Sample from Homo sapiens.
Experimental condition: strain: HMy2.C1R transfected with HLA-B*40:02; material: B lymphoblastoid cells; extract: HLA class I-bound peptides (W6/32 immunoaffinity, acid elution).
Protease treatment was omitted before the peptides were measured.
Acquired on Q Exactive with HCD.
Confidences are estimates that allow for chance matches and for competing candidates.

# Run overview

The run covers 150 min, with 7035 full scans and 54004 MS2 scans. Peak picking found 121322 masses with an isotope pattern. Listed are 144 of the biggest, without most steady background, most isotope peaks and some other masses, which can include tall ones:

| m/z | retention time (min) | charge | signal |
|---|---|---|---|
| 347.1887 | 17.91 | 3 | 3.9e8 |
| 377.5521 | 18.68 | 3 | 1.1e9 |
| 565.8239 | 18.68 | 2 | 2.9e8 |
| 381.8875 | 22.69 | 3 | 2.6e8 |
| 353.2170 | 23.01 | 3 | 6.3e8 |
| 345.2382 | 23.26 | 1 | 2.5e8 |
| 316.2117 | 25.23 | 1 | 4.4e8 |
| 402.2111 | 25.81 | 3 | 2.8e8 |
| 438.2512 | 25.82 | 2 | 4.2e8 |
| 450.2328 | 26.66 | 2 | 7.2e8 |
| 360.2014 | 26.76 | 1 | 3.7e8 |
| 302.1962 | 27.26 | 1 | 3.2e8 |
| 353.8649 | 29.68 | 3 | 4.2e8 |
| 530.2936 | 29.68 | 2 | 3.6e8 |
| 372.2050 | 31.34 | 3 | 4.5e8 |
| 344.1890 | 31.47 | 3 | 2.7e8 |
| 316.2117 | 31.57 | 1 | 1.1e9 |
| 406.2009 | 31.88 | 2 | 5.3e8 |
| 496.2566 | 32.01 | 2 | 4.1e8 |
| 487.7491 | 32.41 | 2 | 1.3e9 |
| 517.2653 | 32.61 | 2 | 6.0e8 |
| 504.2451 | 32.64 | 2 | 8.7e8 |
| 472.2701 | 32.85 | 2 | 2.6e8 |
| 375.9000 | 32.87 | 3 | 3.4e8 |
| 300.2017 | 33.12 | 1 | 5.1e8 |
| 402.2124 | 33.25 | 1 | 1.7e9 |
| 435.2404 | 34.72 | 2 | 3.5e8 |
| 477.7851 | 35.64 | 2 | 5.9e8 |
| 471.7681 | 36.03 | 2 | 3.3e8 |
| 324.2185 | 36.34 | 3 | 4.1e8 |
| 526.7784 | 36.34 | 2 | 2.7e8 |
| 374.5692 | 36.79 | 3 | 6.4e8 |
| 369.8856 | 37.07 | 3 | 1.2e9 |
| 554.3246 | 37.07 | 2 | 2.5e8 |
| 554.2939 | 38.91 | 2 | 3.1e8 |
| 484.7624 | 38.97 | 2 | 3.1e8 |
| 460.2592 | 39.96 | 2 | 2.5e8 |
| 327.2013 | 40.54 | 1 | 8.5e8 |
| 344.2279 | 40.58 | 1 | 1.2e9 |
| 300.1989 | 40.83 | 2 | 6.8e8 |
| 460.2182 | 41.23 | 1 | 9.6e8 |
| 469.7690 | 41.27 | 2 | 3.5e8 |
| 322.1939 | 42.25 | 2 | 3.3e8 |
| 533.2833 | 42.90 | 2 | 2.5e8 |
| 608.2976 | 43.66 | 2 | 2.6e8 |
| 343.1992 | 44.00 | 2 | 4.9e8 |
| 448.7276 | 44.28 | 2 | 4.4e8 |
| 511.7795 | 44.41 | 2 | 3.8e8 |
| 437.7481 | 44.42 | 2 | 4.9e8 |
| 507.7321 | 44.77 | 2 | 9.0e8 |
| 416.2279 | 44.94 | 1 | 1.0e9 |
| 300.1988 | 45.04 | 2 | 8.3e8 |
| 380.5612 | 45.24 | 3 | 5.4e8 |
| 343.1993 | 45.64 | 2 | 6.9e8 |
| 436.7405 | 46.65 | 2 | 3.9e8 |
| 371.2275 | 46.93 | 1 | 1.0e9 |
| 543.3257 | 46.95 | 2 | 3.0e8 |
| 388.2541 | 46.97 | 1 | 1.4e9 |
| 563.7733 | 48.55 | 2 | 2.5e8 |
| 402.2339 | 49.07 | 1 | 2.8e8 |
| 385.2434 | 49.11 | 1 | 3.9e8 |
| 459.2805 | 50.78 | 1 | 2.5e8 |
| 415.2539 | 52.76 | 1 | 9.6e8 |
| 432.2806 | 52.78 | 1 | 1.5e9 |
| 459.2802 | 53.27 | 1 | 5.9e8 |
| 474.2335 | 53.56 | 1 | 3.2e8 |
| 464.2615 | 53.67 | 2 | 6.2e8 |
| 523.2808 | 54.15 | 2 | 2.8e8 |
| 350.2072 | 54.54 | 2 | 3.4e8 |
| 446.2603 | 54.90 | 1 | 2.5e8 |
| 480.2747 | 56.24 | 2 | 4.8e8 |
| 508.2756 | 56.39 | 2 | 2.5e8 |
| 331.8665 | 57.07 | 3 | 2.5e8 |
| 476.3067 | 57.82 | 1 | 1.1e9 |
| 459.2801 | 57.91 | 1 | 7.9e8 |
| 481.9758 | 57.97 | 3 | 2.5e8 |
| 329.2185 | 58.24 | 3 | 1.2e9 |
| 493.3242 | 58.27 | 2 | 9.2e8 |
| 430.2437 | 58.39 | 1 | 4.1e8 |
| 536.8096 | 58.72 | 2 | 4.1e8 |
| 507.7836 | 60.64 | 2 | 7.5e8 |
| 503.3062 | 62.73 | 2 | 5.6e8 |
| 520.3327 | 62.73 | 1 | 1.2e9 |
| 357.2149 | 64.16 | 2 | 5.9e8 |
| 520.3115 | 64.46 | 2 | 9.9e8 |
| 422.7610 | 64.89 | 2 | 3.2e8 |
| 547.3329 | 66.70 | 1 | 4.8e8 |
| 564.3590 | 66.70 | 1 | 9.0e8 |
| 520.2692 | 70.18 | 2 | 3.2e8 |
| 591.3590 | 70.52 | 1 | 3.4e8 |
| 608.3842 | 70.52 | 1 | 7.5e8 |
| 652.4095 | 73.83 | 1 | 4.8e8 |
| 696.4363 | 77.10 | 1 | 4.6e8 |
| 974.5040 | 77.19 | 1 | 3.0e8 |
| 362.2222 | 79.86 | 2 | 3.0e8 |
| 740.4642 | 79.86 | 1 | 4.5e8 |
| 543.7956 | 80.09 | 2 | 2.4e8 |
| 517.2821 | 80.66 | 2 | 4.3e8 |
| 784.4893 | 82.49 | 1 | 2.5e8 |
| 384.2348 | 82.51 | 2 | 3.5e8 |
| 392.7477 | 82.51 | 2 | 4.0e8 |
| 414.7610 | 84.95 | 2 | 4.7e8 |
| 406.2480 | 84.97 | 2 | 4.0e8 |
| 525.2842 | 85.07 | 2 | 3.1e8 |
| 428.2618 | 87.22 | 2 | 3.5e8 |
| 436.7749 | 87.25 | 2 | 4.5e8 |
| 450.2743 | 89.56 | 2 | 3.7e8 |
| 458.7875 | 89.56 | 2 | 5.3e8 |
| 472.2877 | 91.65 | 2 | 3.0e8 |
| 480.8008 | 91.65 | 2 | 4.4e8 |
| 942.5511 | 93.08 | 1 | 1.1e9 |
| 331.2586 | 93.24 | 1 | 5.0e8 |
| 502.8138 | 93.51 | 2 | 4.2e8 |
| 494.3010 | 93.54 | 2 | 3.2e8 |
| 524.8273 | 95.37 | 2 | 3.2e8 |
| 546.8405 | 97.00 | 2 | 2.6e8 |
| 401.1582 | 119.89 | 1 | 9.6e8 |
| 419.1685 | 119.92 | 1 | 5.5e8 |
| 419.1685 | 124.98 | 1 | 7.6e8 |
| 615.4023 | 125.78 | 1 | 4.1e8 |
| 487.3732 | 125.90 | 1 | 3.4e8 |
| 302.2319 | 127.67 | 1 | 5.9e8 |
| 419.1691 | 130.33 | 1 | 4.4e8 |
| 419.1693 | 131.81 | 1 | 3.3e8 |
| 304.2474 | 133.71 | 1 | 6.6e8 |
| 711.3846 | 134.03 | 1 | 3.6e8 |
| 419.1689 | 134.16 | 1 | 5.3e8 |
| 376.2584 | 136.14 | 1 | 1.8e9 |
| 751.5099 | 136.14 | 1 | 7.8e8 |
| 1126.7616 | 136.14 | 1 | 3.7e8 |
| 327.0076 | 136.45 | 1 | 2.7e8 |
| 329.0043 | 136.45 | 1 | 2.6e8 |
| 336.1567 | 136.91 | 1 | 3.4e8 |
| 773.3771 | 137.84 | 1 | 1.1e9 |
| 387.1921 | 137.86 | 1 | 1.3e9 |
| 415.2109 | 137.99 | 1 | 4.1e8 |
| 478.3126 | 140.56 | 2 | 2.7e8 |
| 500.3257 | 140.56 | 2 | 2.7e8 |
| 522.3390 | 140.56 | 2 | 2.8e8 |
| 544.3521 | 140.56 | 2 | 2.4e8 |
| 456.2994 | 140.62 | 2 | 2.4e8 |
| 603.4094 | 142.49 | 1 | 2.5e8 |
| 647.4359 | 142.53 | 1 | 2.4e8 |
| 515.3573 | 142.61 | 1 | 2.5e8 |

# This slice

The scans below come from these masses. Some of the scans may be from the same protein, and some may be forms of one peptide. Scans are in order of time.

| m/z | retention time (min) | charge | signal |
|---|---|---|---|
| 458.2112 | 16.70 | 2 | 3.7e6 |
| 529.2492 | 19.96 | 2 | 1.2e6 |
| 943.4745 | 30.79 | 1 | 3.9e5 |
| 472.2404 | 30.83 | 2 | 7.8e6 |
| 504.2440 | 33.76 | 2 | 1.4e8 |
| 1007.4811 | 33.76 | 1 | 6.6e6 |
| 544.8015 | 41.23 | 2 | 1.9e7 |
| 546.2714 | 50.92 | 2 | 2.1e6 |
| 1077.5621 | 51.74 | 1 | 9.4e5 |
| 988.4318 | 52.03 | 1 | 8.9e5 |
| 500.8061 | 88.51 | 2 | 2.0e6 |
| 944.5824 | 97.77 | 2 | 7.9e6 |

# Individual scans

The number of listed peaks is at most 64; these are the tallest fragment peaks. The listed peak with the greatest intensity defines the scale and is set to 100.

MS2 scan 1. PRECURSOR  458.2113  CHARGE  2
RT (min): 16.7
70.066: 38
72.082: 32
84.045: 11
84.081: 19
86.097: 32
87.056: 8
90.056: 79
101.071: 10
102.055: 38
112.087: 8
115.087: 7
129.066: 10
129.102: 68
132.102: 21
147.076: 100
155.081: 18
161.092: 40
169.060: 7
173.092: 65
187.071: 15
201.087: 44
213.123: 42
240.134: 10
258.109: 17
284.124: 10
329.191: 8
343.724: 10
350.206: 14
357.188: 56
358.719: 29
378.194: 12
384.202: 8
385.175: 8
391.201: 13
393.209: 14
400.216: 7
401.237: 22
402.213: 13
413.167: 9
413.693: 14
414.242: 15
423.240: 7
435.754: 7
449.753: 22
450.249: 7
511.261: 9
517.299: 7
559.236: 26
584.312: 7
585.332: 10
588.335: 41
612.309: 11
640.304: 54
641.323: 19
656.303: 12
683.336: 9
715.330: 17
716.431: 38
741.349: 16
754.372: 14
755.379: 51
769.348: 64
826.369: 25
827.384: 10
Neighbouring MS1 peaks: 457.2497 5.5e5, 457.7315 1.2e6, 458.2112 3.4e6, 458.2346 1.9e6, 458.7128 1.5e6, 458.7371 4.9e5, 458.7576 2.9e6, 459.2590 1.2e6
Rank 1: AERPGEEGA
P(correct): 99%
Close rivals: none
Peak annotations:
70.066: 38 imm. P
72.082: 32 unassigned
84.045: 11 imm. E-18
84.081: 19 unassigned
86.097: 32 unassigned
87.056: 8 unassigned
90.056: 79 y1
101.071: 10 unassigned
102.055: 38 imm. E
112.087: 8 imm. R-17
115.087: 7 unassigned
129.066: 10 y2-18
129.102: 68 unassigned
132.102: 21 unassigned
147.076: 100 y2
155.081: 18 int PG
161.092: 40 unassigned
169.060: 7 int GE-18
173.092: 65 a2
187.071: 15 int GE
201.087: 44 b2
213.123: 42 unassigned
240.134: 10 unassigned
258.109: 17 y3-18
284.124: 10 int PGE
329.191: 8 a3
343.724: 10 unassigned
350.206: 14 unassigned
357.188: 56 b3
358.719: 29 unassigned
378.194: 12 unassigned
384.202: 8 unassigned
385.175: 8 b7^2
391.201: 13 unassigned
393.209: 14 unassigned
400.216: 7 unassigned
401.237: 22 unassigned
402.213: 13 unassigned
413.167: 9 int PGEE
413.693: 14 unassigned
414.242: 15 unassigned
423.240: 7 unassigned
435.754: 7 unassigned
449.753: 22 unassigned
450.249: 7 unassigned
511.261: 9 b5
517.299: 7 unassigned
559.236: 26 y6
584.312: 7 unassigned
585.332: 10 unassigned
588.335: 41 unassigned
612.309: 11 a6
640.304: 54 b6
641.323: 19 unassigned
656.303: 12 unassigned
683.336: 9 unassigned
715.330: 17 y7
716.431: 38 unassigned
741.349: 16 a7
754.372: 14 unassigned
755.379: 51 unassigned
769.348: 64 b7
826.369: 25 b8
827.384: 10 unassigned

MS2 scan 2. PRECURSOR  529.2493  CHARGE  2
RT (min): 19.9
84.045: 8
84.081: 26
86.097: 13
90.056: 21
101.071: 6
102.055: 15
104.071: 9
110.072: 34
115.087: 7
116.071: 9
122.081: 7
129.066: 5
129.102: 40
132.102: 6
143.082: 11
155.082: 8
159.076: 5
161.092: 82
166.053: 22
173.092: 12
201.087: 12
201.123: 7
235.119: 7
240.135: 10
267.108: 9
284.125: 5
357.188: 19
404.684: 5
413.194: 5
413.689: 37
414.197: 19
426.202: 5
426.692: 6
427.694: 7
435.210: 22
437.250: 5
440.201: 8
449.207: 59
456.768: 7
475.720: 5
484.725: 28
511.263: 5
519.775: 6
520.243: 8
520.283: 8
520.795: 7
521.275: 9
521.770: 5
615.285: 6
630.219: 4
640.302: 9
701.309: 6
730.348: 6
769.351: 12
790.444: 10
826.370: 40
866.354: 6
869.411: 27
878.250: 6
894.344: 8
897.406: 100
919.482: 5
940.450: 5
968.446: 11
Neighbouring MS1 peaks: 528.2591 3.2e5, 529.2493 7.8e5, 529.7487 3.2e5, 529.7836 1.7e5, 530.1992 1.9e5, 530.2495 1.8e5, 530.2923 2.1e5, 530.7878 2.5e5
Relative to scan 1, the neutral mass is about 142.08 Da heavier. Shared peaks include scan 1's b2, b3, b5, b6, b7, b8 and y1. Moved by the same mass: that scan's y6 to 701.309 (y8 here).
Rank 1: AERPGEEGAAA
P(correct): 99%
Close rivals: none
Peak annotations:
84.045: 8 imm. E-18
84.081: 26 unassigned
86.097: 13 unassigned
90.056: 21 y1
101.071: 6 int GA-28
102.055: 15 imm. E
104.071: 9 unassigned
110.072: 34 unassigned
115.087: 7 unassigned
116.071: 9 unassigned
122.081: 7 unassigned
129.066: 5 int GA
129.102: 40 unassigned
132.102: 6 unassigned
143.082: 11 y2-18
155.082: 8 int PG
159.076: 5 unassigned
161.092: 82 y2
166.053: 22 unassigned
173.092: 12 a2
201.087: 12 b2
201.123: 7 unassigned
235.119: 7 unassigned
240.135: 10 unassigned
267.108: 9 unassigned
284.125: 5 int PGE
357.188: 19 b3
404.684: 5 b8-18^2
413.194: 5 unassigned
413.689: 37 b8^2
414.197: 19 unassigned
426.202: 5 unassigned
426.692: 6 unassigned
427.694: 7 unassigned
435.210: 22 unassigned
437.250: 5 unassigned
440.201: 8 b9-18^2
449.207: 59 b9^2
456.768: 7 unassigned
475.720: 5 b10-18^2
484.725: 28 b10^2
511.263: 5 b5
519.775: 6 unassigned
520.243: 8 precursor-18^2
520.283: 8 unassigned
520.795: 7 unassigned
521.275: 9 unassigned
521.770: 5 unassigned
615.285: 6 unassigned
630.219: 4 unassigned
640.302: 9 b6
701.309: 6 y8
730.348: 6 unassigned
769.351: 12 b7
790.444: 10 unassigned
826.370: 40 b8
866.354: 6 unassigned
869.411: 27 a9
878.250: 6 unassigned
894.344: 8 unassigned
897.406: 100 b9
919.482: 5 unassigned
940.450: 5 a10
968.446: 11 b10

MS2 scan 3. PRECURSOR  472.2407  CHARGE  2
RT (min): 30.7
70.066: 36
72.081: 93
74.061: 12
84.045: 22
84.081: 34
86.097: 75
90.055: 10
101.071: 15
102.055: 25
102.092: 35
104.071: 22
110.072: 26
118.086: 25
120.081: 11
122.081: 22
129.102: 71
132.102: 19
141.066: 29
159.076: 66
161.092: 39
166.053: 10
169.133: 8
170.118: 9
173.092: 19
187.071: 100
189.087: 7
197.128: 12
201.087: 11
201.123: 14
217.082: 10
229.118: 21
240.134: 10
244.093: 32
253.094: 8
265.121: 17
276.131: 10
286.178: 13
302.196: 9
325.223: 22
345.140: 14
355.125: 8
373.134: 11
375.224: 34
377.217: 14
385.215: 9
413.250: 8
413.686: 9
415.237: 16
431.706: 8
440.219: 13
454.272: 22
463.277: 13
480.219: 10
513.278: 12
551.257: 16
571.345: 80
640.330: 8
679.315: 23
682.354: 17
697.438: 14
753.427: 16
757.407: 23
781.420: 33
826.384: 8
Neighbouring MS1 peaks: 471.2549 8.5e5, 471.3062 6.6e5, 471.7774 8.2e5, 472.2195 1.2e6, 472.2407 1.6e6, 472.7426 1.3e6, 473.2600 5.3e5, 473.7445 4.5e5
Rank 1: GEGEPVKEV
P(correct): 99%
Close rivals: none
Peak annotations:
70.066: 36 imm. P
72.081: 93 imm. V
74.061: 12 unassigned
84.045: 22 imm. E-18
84.081: 34 imm. K-17
86.097: 75 unassigned
90.055: 10 unassigned
101.071: 15 unassigned
102.055: 25 imm. E
102.092: 35 unassigned
104.071: 22 unassigned
110.072: 26 unassigned
118.086: 25 y1
120.081: 11 unassigned
122.081: 22 unassigned
129.102: 71 unassigned
132.102: 19 unassigned
141.066: 29 unassigned
159.076: 66 a2
161.092: 39 unassigned
166.053: 10 unassigned
169.133: 8 unassigned
170.118: 9 unassigned
173.092: 19 unassigned
187.071: 100 b2
189.087: 7 unassigned
197.128: 12 unassigned
201.087: 11 unassigned
201.123: 14 unassigned
217.082: 10 unassigned
229.118: 21 y2-18
240.134: 10 unassigned
244.093: 32 b3
253.094: 8 unassigned
265.121: 17 unassigned
276.131: 10 unassigned
286.178: 13 y5^2
302.196: 9 unassigned
325.223: 22 int PVK
345.140: 14 a4
355.125: 8 b4-18
373.134: 11 b4
375.224: 34 y3
377.217: 14 unassigned
385.215: 9 unassigned
413.250: 8 unassigned
413.686: 9 unassigned
415.237: 16 unassigned
431.706: 8 unassigned
440.219: 13 unassigned
454.272: 22 unassigned
463.277: 13 unassigned
480.219: 10 unassigned
513.278: 12 unassigned
551.257: 16 unassigned
571.345: 80 y5
640.330: 8 unassigned
679.315: 23 unassigned
682.354: 17 unassigned
697.438: 14 unassigned
753.427: 16 unassigned
757.407: 23 y7
781.420: 33 unassigned
826.384: 8 unassigned

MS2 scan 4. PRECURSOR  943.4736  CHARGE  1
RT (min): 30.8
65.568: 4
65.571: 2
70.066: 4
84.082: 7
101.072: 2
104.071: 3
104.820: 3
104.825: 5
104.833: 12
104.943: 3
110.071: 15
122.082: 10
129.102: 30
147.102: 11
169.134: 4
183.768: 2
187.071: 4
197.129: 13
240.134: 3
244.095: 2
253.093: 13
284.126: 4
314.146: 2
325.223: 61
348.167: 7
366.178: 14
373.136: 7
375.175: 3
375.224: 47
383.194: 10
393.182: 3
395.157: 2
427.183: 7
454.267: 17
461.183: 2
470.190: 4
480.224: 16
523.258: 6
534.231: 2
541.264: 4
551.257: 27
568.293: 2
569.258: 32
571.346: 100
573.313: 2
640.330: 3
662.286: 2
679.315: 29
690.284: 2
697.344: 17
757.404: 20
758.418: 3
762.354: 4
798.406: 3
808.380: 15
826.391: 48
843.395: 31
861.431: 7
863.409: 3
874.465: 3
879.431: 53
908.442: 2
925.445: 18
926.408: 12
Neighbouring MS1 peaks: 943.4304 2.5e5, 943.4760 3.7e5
The same neutral mass as scan 3, at another charge and at about the same time. The peaks in common include that scan's b2, b3, b4, y3, y5 and y7.
Rank 1: GEGEPVKEV
P(correct): 99%
Close rivals: none
Peak annotations:
65.568: 4 unassigned
65.571: 2 unassigned
70.066: 4 imm. P
84.082: 7 imm. K-17
101.072: 2 unassigned
104.071: 3 unassigned
104.820: 3 unassigned
104.825: 5 unassigned
104.833: 12 unassigned
104.943: 3 unassigned
110.071: 15 unassigned
122.082: 10 unassigned
129.102: 30 unassigned
147.102: 11 unassigned
169.134: 4 int PV-28
183.768: 2 unassigned
187.071: 4 b2
197.129: 13 int PV
240.134: 3 unassigned
244.095: 2 b3
253.093: 13 unassigned
284.126: 4 int GEP
314.146: 2 unassigned
325.223: 61 int PVK
348.167: 7 unassigned
366.178: 14 unassigned
373.136: 7 b4
375.175: 3 unassigned
375.224: 47 y3
383.194: 10 int GEPV
393.182: 3 unassigned
395.157: 2 unassigned
427.183: 7 unassigned
454.267: 17 int EPVK
461.183: 2 unassigned
470.190: 4 b5
480.224: 16 unassigned
523.258: 6 unassigned
534.231: 2 unassigned
541.264: 4 a6
551.257: 27 b6-18
568.293: 2 unassigned
569.258: 32 b6
571.346: 100 y5
573.313: 2 unassigned
640.330: 3 unassigned
662.286: 2 unassigned
679.315: 29 unassigned
690.284: 2 unassigned
697.344: 17 b7
757.404: 20 y7
758.418: 3 unassigned
762.354: 4 unassigned
798.406: 3 unassigned
808.380: 15 b8-18
826.391: 48 b8
843.395: 31 unassigned
861.431: 7 unassigned
863.409: 3 unassigned
874.465: 3 unassigned
879.431: 53 unassigned
908.442: 2 unassigned
925.445: 18 precursor-18
926.408: 12 unassigned

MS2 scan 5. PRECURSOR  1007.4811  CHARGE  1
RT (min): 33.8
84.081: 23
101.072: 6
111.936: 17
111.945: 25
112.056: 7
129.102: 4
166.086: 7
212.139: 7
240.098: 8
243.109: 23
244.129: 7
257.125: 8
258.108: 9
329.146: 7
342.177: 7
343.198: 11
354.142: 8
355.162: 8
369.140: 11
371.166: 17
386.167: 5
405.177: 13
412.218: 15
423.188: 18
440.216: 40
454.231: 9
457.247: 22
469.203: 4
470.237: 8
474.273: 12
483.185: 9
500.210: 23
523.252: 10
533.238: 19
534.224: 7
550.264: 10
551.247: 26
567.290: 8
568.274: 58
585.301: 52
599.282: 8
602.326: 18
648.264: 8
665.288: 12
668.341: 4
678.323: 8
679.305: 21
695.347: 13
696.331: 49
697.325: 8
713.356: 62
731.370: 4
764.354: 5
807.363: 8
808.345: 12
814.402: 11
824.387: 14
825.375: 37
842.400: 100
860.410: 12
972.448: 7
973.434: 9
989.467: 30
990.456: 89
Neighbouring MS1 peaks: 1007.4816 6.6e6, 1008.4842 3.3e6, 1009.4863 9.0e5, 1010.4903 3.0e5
Rank 1: KDVNQQEF
P(correct): 99%
Close rivals: none
Peak annotations:
84.081: 23 imm. K-17
101.072: 6 imm. Q
111.936: 17 unassigned
111.945: 25 unassigned
112.056: 7 unassigned
129.102: 4 unassigned
166.086: 7 y1
212.139: 7 unassigned
240.098: 8 int QE-18
243.109: 23 int NQ
244.129: 7 b2
257.125: 8 int QQ
258.108: 9 int QE
329.146: 7 int DVN
342.177: 7 int VNQ
343.198: 11 b3
354.142: 8 unassigned
355.162: 8 unassigned
369.140: 11 unassigned
371.166: 17 int NQQ
386.167: 5 int QQE
405.177: 13 y3-18
412.218: 15 unassigned
423.188: 18 y3
440.216: 40 b4-17
454.231: 9 unassigned
457.247: 22 unassigned
469.203: 4 unassigned
470.237: 8 int VNQQ
474.273: 12 unassigned
483.185: 9 unassigned
500.210: 23 int NQQE
523.252: 10 unassigned
533.238: 19 y4-18
534.224: 7 y4-17
550.264: 10 unassigned
551.247: 26 y4
567.290: 8 b5-18
568.274: 58 b5-17
585.301: 52 b5
599.282: 8 unassigned
602.326: 18 unassigned
648.264: 8 y5-17
665.288: 12 y5
668.341: 4 unassigned
678.323: 8 unassigned
679.305: 21 unassigned
695.347: 13 b6-18
696.331: 49 b6-17
697.325: 8 unassigned
713.356: 62 b6
731.370: 4 unassigned
764.354: 5 y6
807.363: 8 unassigned
808.345: 12 unassigned
814.402: 11 a7
824.387: 14 b7-18
825.375: 37 b7-17
842.400: 100 b7
860.410: 12 unassigned
972.448: 7 unassigned
973.434: 9 unassigned
989.467: 30 precursor-18
990.456: 89 precursor-17

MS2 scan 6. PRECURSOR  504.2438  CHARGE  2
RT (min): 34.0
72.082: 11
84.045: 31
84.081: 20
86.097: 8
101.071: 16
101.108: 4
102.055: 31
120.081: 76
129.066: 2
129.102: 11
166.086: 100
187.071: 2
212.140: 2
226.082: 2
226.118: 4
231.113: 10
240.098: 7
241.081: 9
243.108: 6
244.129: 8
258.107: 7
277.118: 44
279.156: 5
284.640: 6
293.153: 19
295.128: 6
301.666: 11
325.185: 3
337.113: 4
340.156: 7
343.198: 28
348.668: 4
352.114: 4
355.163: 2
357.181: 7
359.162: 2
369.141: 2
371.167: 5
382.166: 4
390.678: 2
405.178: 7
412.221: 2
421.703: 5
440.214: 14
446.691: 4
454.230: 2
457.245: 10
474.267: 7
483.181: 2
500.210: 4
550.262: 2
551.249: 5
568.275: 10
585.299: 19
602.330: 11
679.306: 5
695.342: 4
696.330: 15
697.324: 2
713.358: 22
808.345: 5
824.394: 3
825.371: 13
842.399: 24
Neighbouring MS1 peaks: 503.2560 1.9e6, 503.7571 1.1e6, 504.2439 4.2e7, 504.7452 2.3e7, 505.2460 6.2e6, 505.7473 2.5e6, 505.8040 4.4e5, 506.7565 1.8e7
Same neutral mass as scan 5, at another charge and at about the same time. Shared peaks include that scan's b2, b3, b5, b6, b7, y1 and y4.
Rank 1: KDVNQQEF
P(correct): 99%
Close rivals: none
Peak annotations:
72.082: 11 imm. V
84.045: 31 imm. E-18
84.081: 20 imm. K-17
86.097: 8 unassigned
101.071: 16 imm. Q
101.108: 4 a1
102.055: 31 imm. E
120.081: 76 imm. F
129.066: 2 unassigned
129.102: 11 unassigned
166.086: 100 y1
187.071: 2 unassigned
212.140: 2 unassigned
226.082: 2 unassigned
226.118: 4 b2-18
231.113: 10 unassigned
240.098: 7 int QE-18
241.081: 9 unassigned
243.108: 6 int NQ
244.129: 8 b2
258.107: 7 int QE
277.118: 44 y2-18
279.156: 5 unassigned
284.640: 6 b5-17^2
293.153: 19 b5^2
295.128: 6 y2
301.666: 11 unassigned
325.185: 3 b3-18
337.113: 4 unassigned
340.156: 7 unassigned
343.198: 28 b3
348.668: 4 b6-17^2
352.114: 4 unassigned
355.163: 2 unassigned
357.181: 7 b6^2
359.162: 2 unassigned
369.141: 2 unassigned
371.167: 5 int NQQ
382.166: 4 unassigned
390.678: 2 unassigned
405.178: 7 y3-18
412.221: 2 unassigned
421.703: 5 b7^2
440.214: 14 b4-17
446.691: 4 unassigned
454.230: 2 unassigned
457.245: 10 b4
474.267: 7 unassigned
483.181: 2 unassigned
500.210: 4 int NQQE
550.262: 2 unassigned
551.249: 5 y4
568.275: 10 b5-17
585.299: 19 b5
602.330: 11 unassigned
679.306: 5 unassigned
695.342: 4 b6-18
696.330: 15 b6-17
697.324: 2 unassigned
713.358: 22 b6
808.345: 5 unassigned
824.394: 3 b7-18
825.371: 13 b7-17
842.399: 24 b7

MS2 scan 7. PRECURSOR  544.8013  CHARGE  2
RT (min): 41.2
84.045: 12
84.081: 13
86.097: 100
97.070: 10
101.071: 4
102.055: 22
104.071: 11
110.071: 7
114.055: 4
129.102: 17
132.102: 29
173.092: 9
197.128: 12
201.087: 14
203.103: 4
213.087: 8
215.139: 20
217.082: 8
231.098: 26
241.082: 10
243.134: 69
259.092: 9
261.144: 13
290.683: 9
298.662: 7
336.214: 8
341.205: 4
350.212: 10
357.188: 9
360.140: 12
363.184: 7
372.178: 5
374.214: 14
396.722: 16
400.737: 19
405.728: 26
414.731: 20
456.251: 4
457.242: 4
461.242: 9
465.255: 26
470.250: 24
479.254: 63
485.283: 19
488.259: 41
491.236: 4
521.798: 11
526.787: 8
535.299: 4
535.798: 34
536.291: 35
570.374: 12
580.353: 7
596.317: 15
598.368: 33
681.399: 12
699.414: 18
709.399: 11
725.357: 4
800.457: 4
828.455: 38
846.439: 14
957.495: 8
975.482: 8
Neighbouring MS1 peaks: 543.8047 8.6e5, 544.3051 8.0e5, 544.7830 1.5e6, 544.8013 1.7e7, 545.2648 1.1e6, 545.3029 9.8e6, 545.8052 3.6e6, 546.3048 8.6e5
Rank 1: REAKITEEL
P(correct): 99%
Close rivals: none
Peak annotations:
84.045: 12 imm. E-18
84.081: 13 imm. K-17
86.097: 100 imm. L/I
97.070: 10 unassigned
101.071: 4 unassigned
102.055: 22 imm. E
104.071: 11 unassigned
110.071: 7 unassigned
114.055: 4 unassigned
129.102: 17 unassigned
132.102: 29 y1
173.092: 9 int EA-28
197.128: 12 int IT-18
201.087: 14 int EA
203.103: 4 int TE-28
213.087: 8 int TE-18
215.139: 20 int IT
217.082: 8 unassigned
231.098: 26 int TE
241.082: 10 int EE-18
243.134: 69 y2-18
259.092: 9 int EE
261.144: 13 y2
290.683: 9 b5-18^2
298.662: 7 unassigned
336.214: 8 unassigned
341.205: 4 b6-18^2
350.212: 10 b6^2
357.188: 9 b3
360.140: 12 int TEE
363.184: 7 unassigned
372.178: 5 y3-18
374.214: 14 unassigned
396.722: 16 unassigned
400.737: 19 unassigned
405.728: 26 b7-18^2
414.731: 20 b7^2
456.251: 4 unassigned
457.242: 4 unassigned
461.242: 9 unassigned
465.255: 26 unassigned
470.250: 24 b8-18^2
479.254: 63 b8^2
485.283: 19 b4
488.259: 41 unassigned
491.236: 4 y4
521.798: 11 unassigned
526.787: 8 unassigned
535.299: 4 unassigned
535.798: 34 precursor-18^2
536.291: 35 precursor-17^2
570.374: 12 a5
580.353: 7 b5-18
596.317: 15 unassigned
598.368: 33 b5
681.399: 12 b6-18
699.414: 18 b6
709.399: 11 unassigned
725.357: 4 unassigned
800.457: 4 a7
828.455: 38 b7
846.439: 14 unassigned
957.495: 8 b8
975.482: 8 unassigned

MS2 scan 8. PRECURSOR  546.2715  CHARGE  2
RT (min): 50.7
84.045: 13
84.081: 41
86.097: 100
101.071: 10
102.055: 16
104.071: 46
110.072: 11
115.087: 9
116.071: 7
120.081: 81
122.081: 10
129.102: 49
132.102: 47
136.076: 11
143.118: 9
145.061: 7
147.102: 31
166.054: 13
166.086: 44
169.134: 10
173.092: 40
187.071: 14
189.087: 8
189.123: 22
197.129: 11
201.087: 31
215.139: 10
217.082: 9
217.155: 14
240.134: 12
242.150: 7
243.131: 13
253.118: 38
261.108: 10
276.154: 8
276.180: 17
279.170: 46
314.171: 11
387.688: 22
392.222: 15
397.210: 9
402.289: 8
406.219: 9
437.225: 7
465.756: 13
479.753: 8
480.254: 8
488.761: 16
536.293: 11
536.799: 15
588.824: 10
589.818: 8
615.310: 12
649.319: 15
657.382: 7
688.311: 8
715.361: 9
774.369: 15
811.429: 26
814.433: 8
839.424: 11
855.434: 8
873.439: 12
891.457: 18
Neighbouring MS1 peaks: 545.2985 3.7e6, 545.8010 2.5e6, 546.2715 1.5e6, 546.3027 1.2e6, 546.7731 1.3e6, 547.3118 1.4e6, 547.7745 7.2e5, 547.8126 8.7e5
Rank 1: AENKPLGESF
P(correct): 90%
Close rivals: none
Peak annotations:
84.045: 13 imm. E-18
84.081: 41 imm. K-17
86.097: 100 imm. L/I
101.071: 10 unassigned
102.055: 16 imm. E
104.071: 46 unassigned
110.072: 11 unassigned
115.087: 9 unassigned
116.071: 7 unassigned
120.081: 81 imm. F
122.081: 10 unassigned
129.102: 49 unassigned
132.102: 47 unassigned
136.076: 11 unassigned
143.118: 9 unassigned
145.061: 7 unassigned
147.102: 31 unassigned
166.054: 13 unassigned
166.086: 44 y1
169.134: 10 unassigned
173.092: 40 a2
187.071: 14 unassigned
189.087: 8 unassigned
189.123: 22 unassigned
197.129: 11 unassigned
201.087: 31 b2
215.139: 10 unassigned
217.082: 9 unassigned
217.155: 14 unassigned
240.134: 12 unassigned
242.150: 7 unassigned
243.131: 13 unassigned
253.118: 38 y2
261.108: 10 unassigned
276.154: 8 unassigned
276.180: 17 unassigned
279.170: 46 unassigned
314.171: 11 unassigned
387.688: 22 unassigned
392.222: 15 unassigned
397.210: 9 int PLGE
402.289: 8 unassigned
406.219: 9 unassigned
437.225: 7 y8-18^2
465.756: 13 unassigned
479.753: 8 unassigned
480.254: 8 unassigned
488.761: 16 unassigned
536.293: 11 unassigned
536.799: 15 unassigned
588.824: 10 unassigned
589.818: 8 unassigned
615.310: 12 unassigned
649.319: 15 y6
657.382: 7 unassigned
688.311: 8 unassigned
715.361: 9 unassigned
774.369: 15 unassigned
811.429: 26 a8
814.433: 8 unassigned
839.424: 11 b8
855.434: 8 unassigned
873.439: 12 y8-18
891.457: 18 y8

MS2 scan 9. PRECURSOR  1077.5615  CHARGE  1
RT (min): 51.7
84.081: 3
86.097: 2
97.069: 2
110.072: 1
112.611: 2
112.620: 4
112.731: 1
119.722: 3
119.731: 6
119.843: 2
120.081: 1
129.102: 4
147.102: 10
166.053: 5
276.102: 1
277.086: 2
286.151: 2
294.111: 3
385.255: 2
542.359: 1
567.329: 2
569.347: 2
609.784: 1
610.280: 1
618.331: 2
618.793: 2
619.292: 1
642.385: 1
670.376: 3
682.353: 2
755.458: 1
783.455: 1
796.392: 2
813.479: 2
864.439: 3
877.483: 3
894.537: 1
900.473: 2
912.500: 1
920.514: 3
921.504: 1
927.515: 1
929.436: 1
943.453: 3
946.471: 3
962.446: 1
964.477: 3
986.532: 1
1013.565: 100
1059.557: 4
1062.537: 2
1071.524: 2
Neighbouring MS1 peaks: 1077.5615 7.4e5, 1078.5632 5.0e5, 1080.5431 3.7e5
Rank 1: AEVLRTM[Oxidation]EL
P(correct): 90%
Close rivals: none
Peak annotations:
84.081: 3 unassigned
86.097: 2 imm. L/I
97.069: 2 unassigned
110.072: 1 unassigned
112.611: 2 unassigned
112.620: 4 unassigned
112.731: 1 unassigned
119.722: 3 unassigned
119.731: 6 unassigned
119.843: 2 unassigned
120.081: 1 unassigned
129.102: 4 unassigned
147.102: 10 unassigned
166.053: 5 unassigned
276.102: 1 unassigned
277.086: 2 unassigned
286.151: 2 unassigned
294.111: 3 unassigned
385.255: 2 unassigned
542.359: 1 unassigned
567.329: 2 unassigned
569.347: 2 b5
609.784: 1 unassigned
610.280: 1 unassigned
618.331: 2 unassigned
618.793: 2 unassigned
619.292: 1 unassigned
642.385: 1 unassigned
670.376: 3 b6
682.353: 2 unassigned
755.458: 1 unassigned
783.455: 1 unassigned
796.392: 2 unassigned
813.479: 2 y7-64
864.439: 3 unassigned
877.483: 3 y7
894.537: 1 unassigned
900.473: 2 unassigned
912.500: 1 unassigned
920.514: 3 unassigned
921.504: 1 unassigned
927.515: 1 unassigned
929.436: 1 b8-17
943.453: 3 unassigned
946.471: 3 b8
962.446: 1 unassigned
964.477: 3 unassigned
986.532: 1 unassigned
1013.565: 100 precursor-64
1059.557: 4 precursor-18
1062.537: 2 unassigned
1071.524: 2 unassigned

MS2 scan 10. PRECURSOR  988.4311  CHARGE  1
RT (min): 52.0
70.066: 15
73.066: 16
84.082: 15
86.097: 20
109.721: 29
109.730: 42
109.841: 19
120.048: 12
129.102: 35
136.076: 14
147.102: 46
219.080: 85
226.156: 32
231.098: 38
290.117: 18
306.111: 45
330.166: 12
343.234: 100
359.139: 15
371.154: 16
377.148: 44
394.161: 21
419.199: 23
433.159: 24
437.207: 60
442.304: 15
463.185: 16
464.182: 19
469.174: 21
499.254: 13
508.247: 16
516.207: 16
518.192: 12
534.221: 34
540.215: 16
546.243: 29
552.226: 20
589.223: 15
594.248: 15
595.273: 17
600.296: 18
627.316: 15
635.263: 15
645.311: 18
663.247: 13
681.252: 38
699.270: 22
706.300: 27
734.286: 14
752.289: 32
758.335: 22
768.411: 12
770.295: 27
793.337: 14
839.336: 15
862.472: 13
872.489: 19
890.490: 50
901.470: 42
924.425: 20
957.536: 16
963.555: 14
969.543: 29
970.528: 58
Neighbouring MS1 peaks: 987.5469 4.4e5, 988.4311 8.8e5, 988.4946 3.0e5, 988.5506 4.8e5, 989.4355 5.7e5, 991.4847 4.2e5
Rank 1: TEYSAM[Oxidation]ASL
P(correct): 99%
Close rivals: none
Peak annotations:
70.066: 15 unassigned
73.066: 16 unassigned
84.082: 15 unassigned
86.097: 20 imm. L/I
109.721: 29 unassigned
109.730: 42 unassigned
109.841: 19 unassigned
120.048: 12 unassigned
129.102: 35 unassigned
136.076: 14 imm. Y
147.102: 46 unassigned
219.080: 85 unassigned
226.156: 32 unassigned
231.098: 38 b2
290.117: 18 int AM[Oxidation]A
306.111: 45 int SAM[Oxidation]
330.166: 12 unassigned
343.234: 100 unassigned
359.139: 15 unassigned
371.154: 16 unassigned
377.148: 44 int SAM[Oxidation]A
394.161: 21 b3
419.199: 23 y4-18
433.159: 24 unassigned
437.207: 60 y4
442.304: 15 unassigned
463.185: 16 b4-18
464.182: 19 unassigned
469.174: 21 int YSAM[Oxidation]
499.254: 13 unassigned
508.247: 16 y5
516.207: 16 unassigned
518.192: 12 unassigned
534.221: 34 b5-18
540.215: 16 unassigned
546.243: 29 unassigned
552.226: 20 b5
589.223: 15 unassigned
594.248: 15 unassigned
595.273: 17 y6
600.296: 18 unassigned
627.316: 15 unassigned
635.263: 15 b6-64
645.311: 18 unassigned
663.247: 13 unassigned
681.252: 38 b6-18
699.270: 22 b6
706.300: 27 b7-64
734.286: 14 unassigned
752.289: 32 b7-18
758.335: 22 y7
768.411: 12 unassigned
770.295: 27 b7
793.337: 14 b8-64
839.336: 15 b8-18
862.472: 13 unassigned
872.489: 19 unassigned
890.490: 50 unassigned
901.470: 42 unassigned
924.425: 20 precursor-64
957.536: 16 unassigned
963.555: 14 unassigned
969.543: 29 unassigned
970.528: 58 unassigned

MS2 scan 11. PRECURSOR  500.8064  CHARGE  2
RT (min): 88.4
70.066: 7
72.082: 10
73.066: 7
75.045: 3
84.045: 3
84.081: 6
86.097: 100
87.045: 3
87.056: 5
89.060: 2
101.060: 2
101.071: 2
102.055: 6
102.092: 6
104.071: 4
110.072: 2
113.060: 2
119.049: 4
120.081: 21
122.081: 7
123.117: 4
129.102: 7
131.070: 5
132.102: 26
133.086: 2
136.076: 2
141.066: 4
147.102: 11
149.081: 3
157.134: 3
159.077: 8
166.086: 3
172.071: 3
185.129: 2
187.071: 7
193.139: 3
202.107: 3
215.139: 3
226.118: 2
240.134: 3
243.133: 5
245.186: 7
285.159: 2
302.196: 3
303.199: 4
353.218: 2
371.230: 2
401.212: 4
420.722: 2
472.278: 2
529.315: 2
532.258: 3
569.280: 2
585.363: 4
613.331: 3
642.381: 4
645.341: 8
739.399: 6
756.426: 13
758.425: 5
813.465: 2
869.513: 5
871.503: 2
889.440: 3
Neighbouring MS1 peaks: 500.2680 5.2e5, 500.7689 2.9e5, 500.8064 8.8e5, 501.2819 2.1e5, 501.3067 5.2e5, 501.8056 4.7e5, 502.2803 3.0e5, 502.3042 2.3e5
Rank 1: KELTLGNLL
P(correct): 99%
Close rivals: none
Peak annotations:
70.066: 7 unassigned
72.082: 10 unassigned
73.066: 7 unassigned
75.045: 3 unassigned
84.045: 3 imm. E-18
84.081: 6 imm. K-17
86.097: 100 imm. L/I
87.045: 3 unassigned
87.056: 5 imm. N
89.060: 2 unassigned
101.060: 2 unassigned
101.071: 2 unassigned
102.055: 6 imm. E
102.092: 6 unassigned
104.071: 4 unassigned
110.072: 2 unassigned
113.060: 2 unassigned
119.049: 4 unassigned
120.081: 21 unassigned
122.081: 7 unassigned
123.117: 4 unassigned
129.102: 7 unassigned
131.070: 5 unassigned
132.102: 26 y1
133.086: 2 unassigned
136.076: 2 unassigned
141.066: 4 unassigned
147.102: 11 unassigned
149.081: 3 unassigned
157.134: 3 unassigned
159.077: 8 unassigned
166.086: 3 unassigned
172.071: 3 int GN
185.129: 2 unassigned
187.071: 7 unassigned
193.139: 3 unassigned
202.107: 3 unassigned
215.139: 3 int LT
226.118: 2 unassigned
240.134: 3 b2-18
243.133: 5 int EL
245.186: 7 y2
285.159: 2 int LGN
302.196: 3 unassigned
303.199: 4 unassigned
353.218: 2 b3-18
371.230: 2 b3
401.212: 4 unassigned
420.722: 2 unassigned
472.278: 2 b4
529.315: 2 unassigned
532.258: 3 unassigned
569.280: 2 unassigned
585.363: 4 b5
613.331: 3 unassigned
642.381: 4 b6
645.341: 8 unassigned
739.399: 6 b7-17
756.426: 13 b7
758.425: 5 unassigned
813.465: 2 unassigned
869.513: 5 b8
871.503: 2 unassigned
889.440: 3 unassigned

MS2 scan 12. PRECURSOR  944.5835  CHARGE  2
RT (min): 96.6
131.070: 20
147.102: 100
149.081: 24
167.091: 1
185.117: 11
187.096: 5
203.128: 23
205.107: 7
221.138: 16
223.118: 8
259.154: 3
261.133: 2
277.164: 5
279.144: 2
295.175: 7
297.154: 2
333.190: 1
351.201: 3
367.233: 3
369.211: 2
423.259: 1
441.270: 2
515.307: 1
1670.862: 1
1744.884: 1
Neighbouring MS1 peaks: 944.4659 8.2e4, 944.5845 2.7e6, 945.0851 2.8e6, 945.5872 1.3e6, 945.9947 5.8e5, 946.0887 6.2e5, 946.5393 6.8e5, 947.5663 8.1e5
Rank 1: unknown

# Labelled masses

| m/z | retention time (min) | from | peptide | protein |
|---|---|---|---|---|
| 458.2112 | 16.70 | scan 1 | AERPGEEGA | FAM83D |
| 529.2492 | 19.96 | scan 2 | AERPGEEGAAA | FAM83D |
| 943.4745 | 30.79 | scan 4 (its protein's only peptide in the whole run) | GEGEPVKEV | WBP1 (rests on one peptide) |
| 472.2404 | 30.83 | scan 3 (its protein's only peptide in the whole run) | GEGEPVKEV | WBP1 (rests on one peptide) |
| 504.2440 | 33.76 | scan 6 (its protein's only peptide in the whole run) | KDVNQQEF | RPS19 (rests on one peptide) |
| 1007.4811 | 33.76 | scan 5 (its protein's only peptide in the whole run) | KDVNQQEF | RPS19 (rests on one peptide) |
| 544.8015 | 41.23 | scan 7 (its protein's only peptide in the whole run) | REAKITEEL | VPS72 (rests on one peptide) |
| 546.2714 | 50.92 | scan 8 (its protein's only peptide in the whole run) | AENKPLGESF | SYNRG (rests on one peptide) |
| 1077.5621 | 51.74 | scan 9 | AEVLRTM[Oxidation]EL | CHMP4A |
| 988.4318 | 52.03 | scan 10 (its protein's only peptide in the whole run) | TEYSAM[Oxidation]ASL | PAX5 (rests on one peptide) |
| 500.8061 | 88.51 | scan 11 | KELTLGNLL | FAM83D |
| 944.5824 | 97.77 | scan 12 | unknown | - |

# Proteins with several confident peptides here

- Scans 1, 2 and 11: 3 peptides of Protein FAM83D (FAM83D, Q9H4H8). These scans cover residues 72-82 and 322-330 of its 585 residues.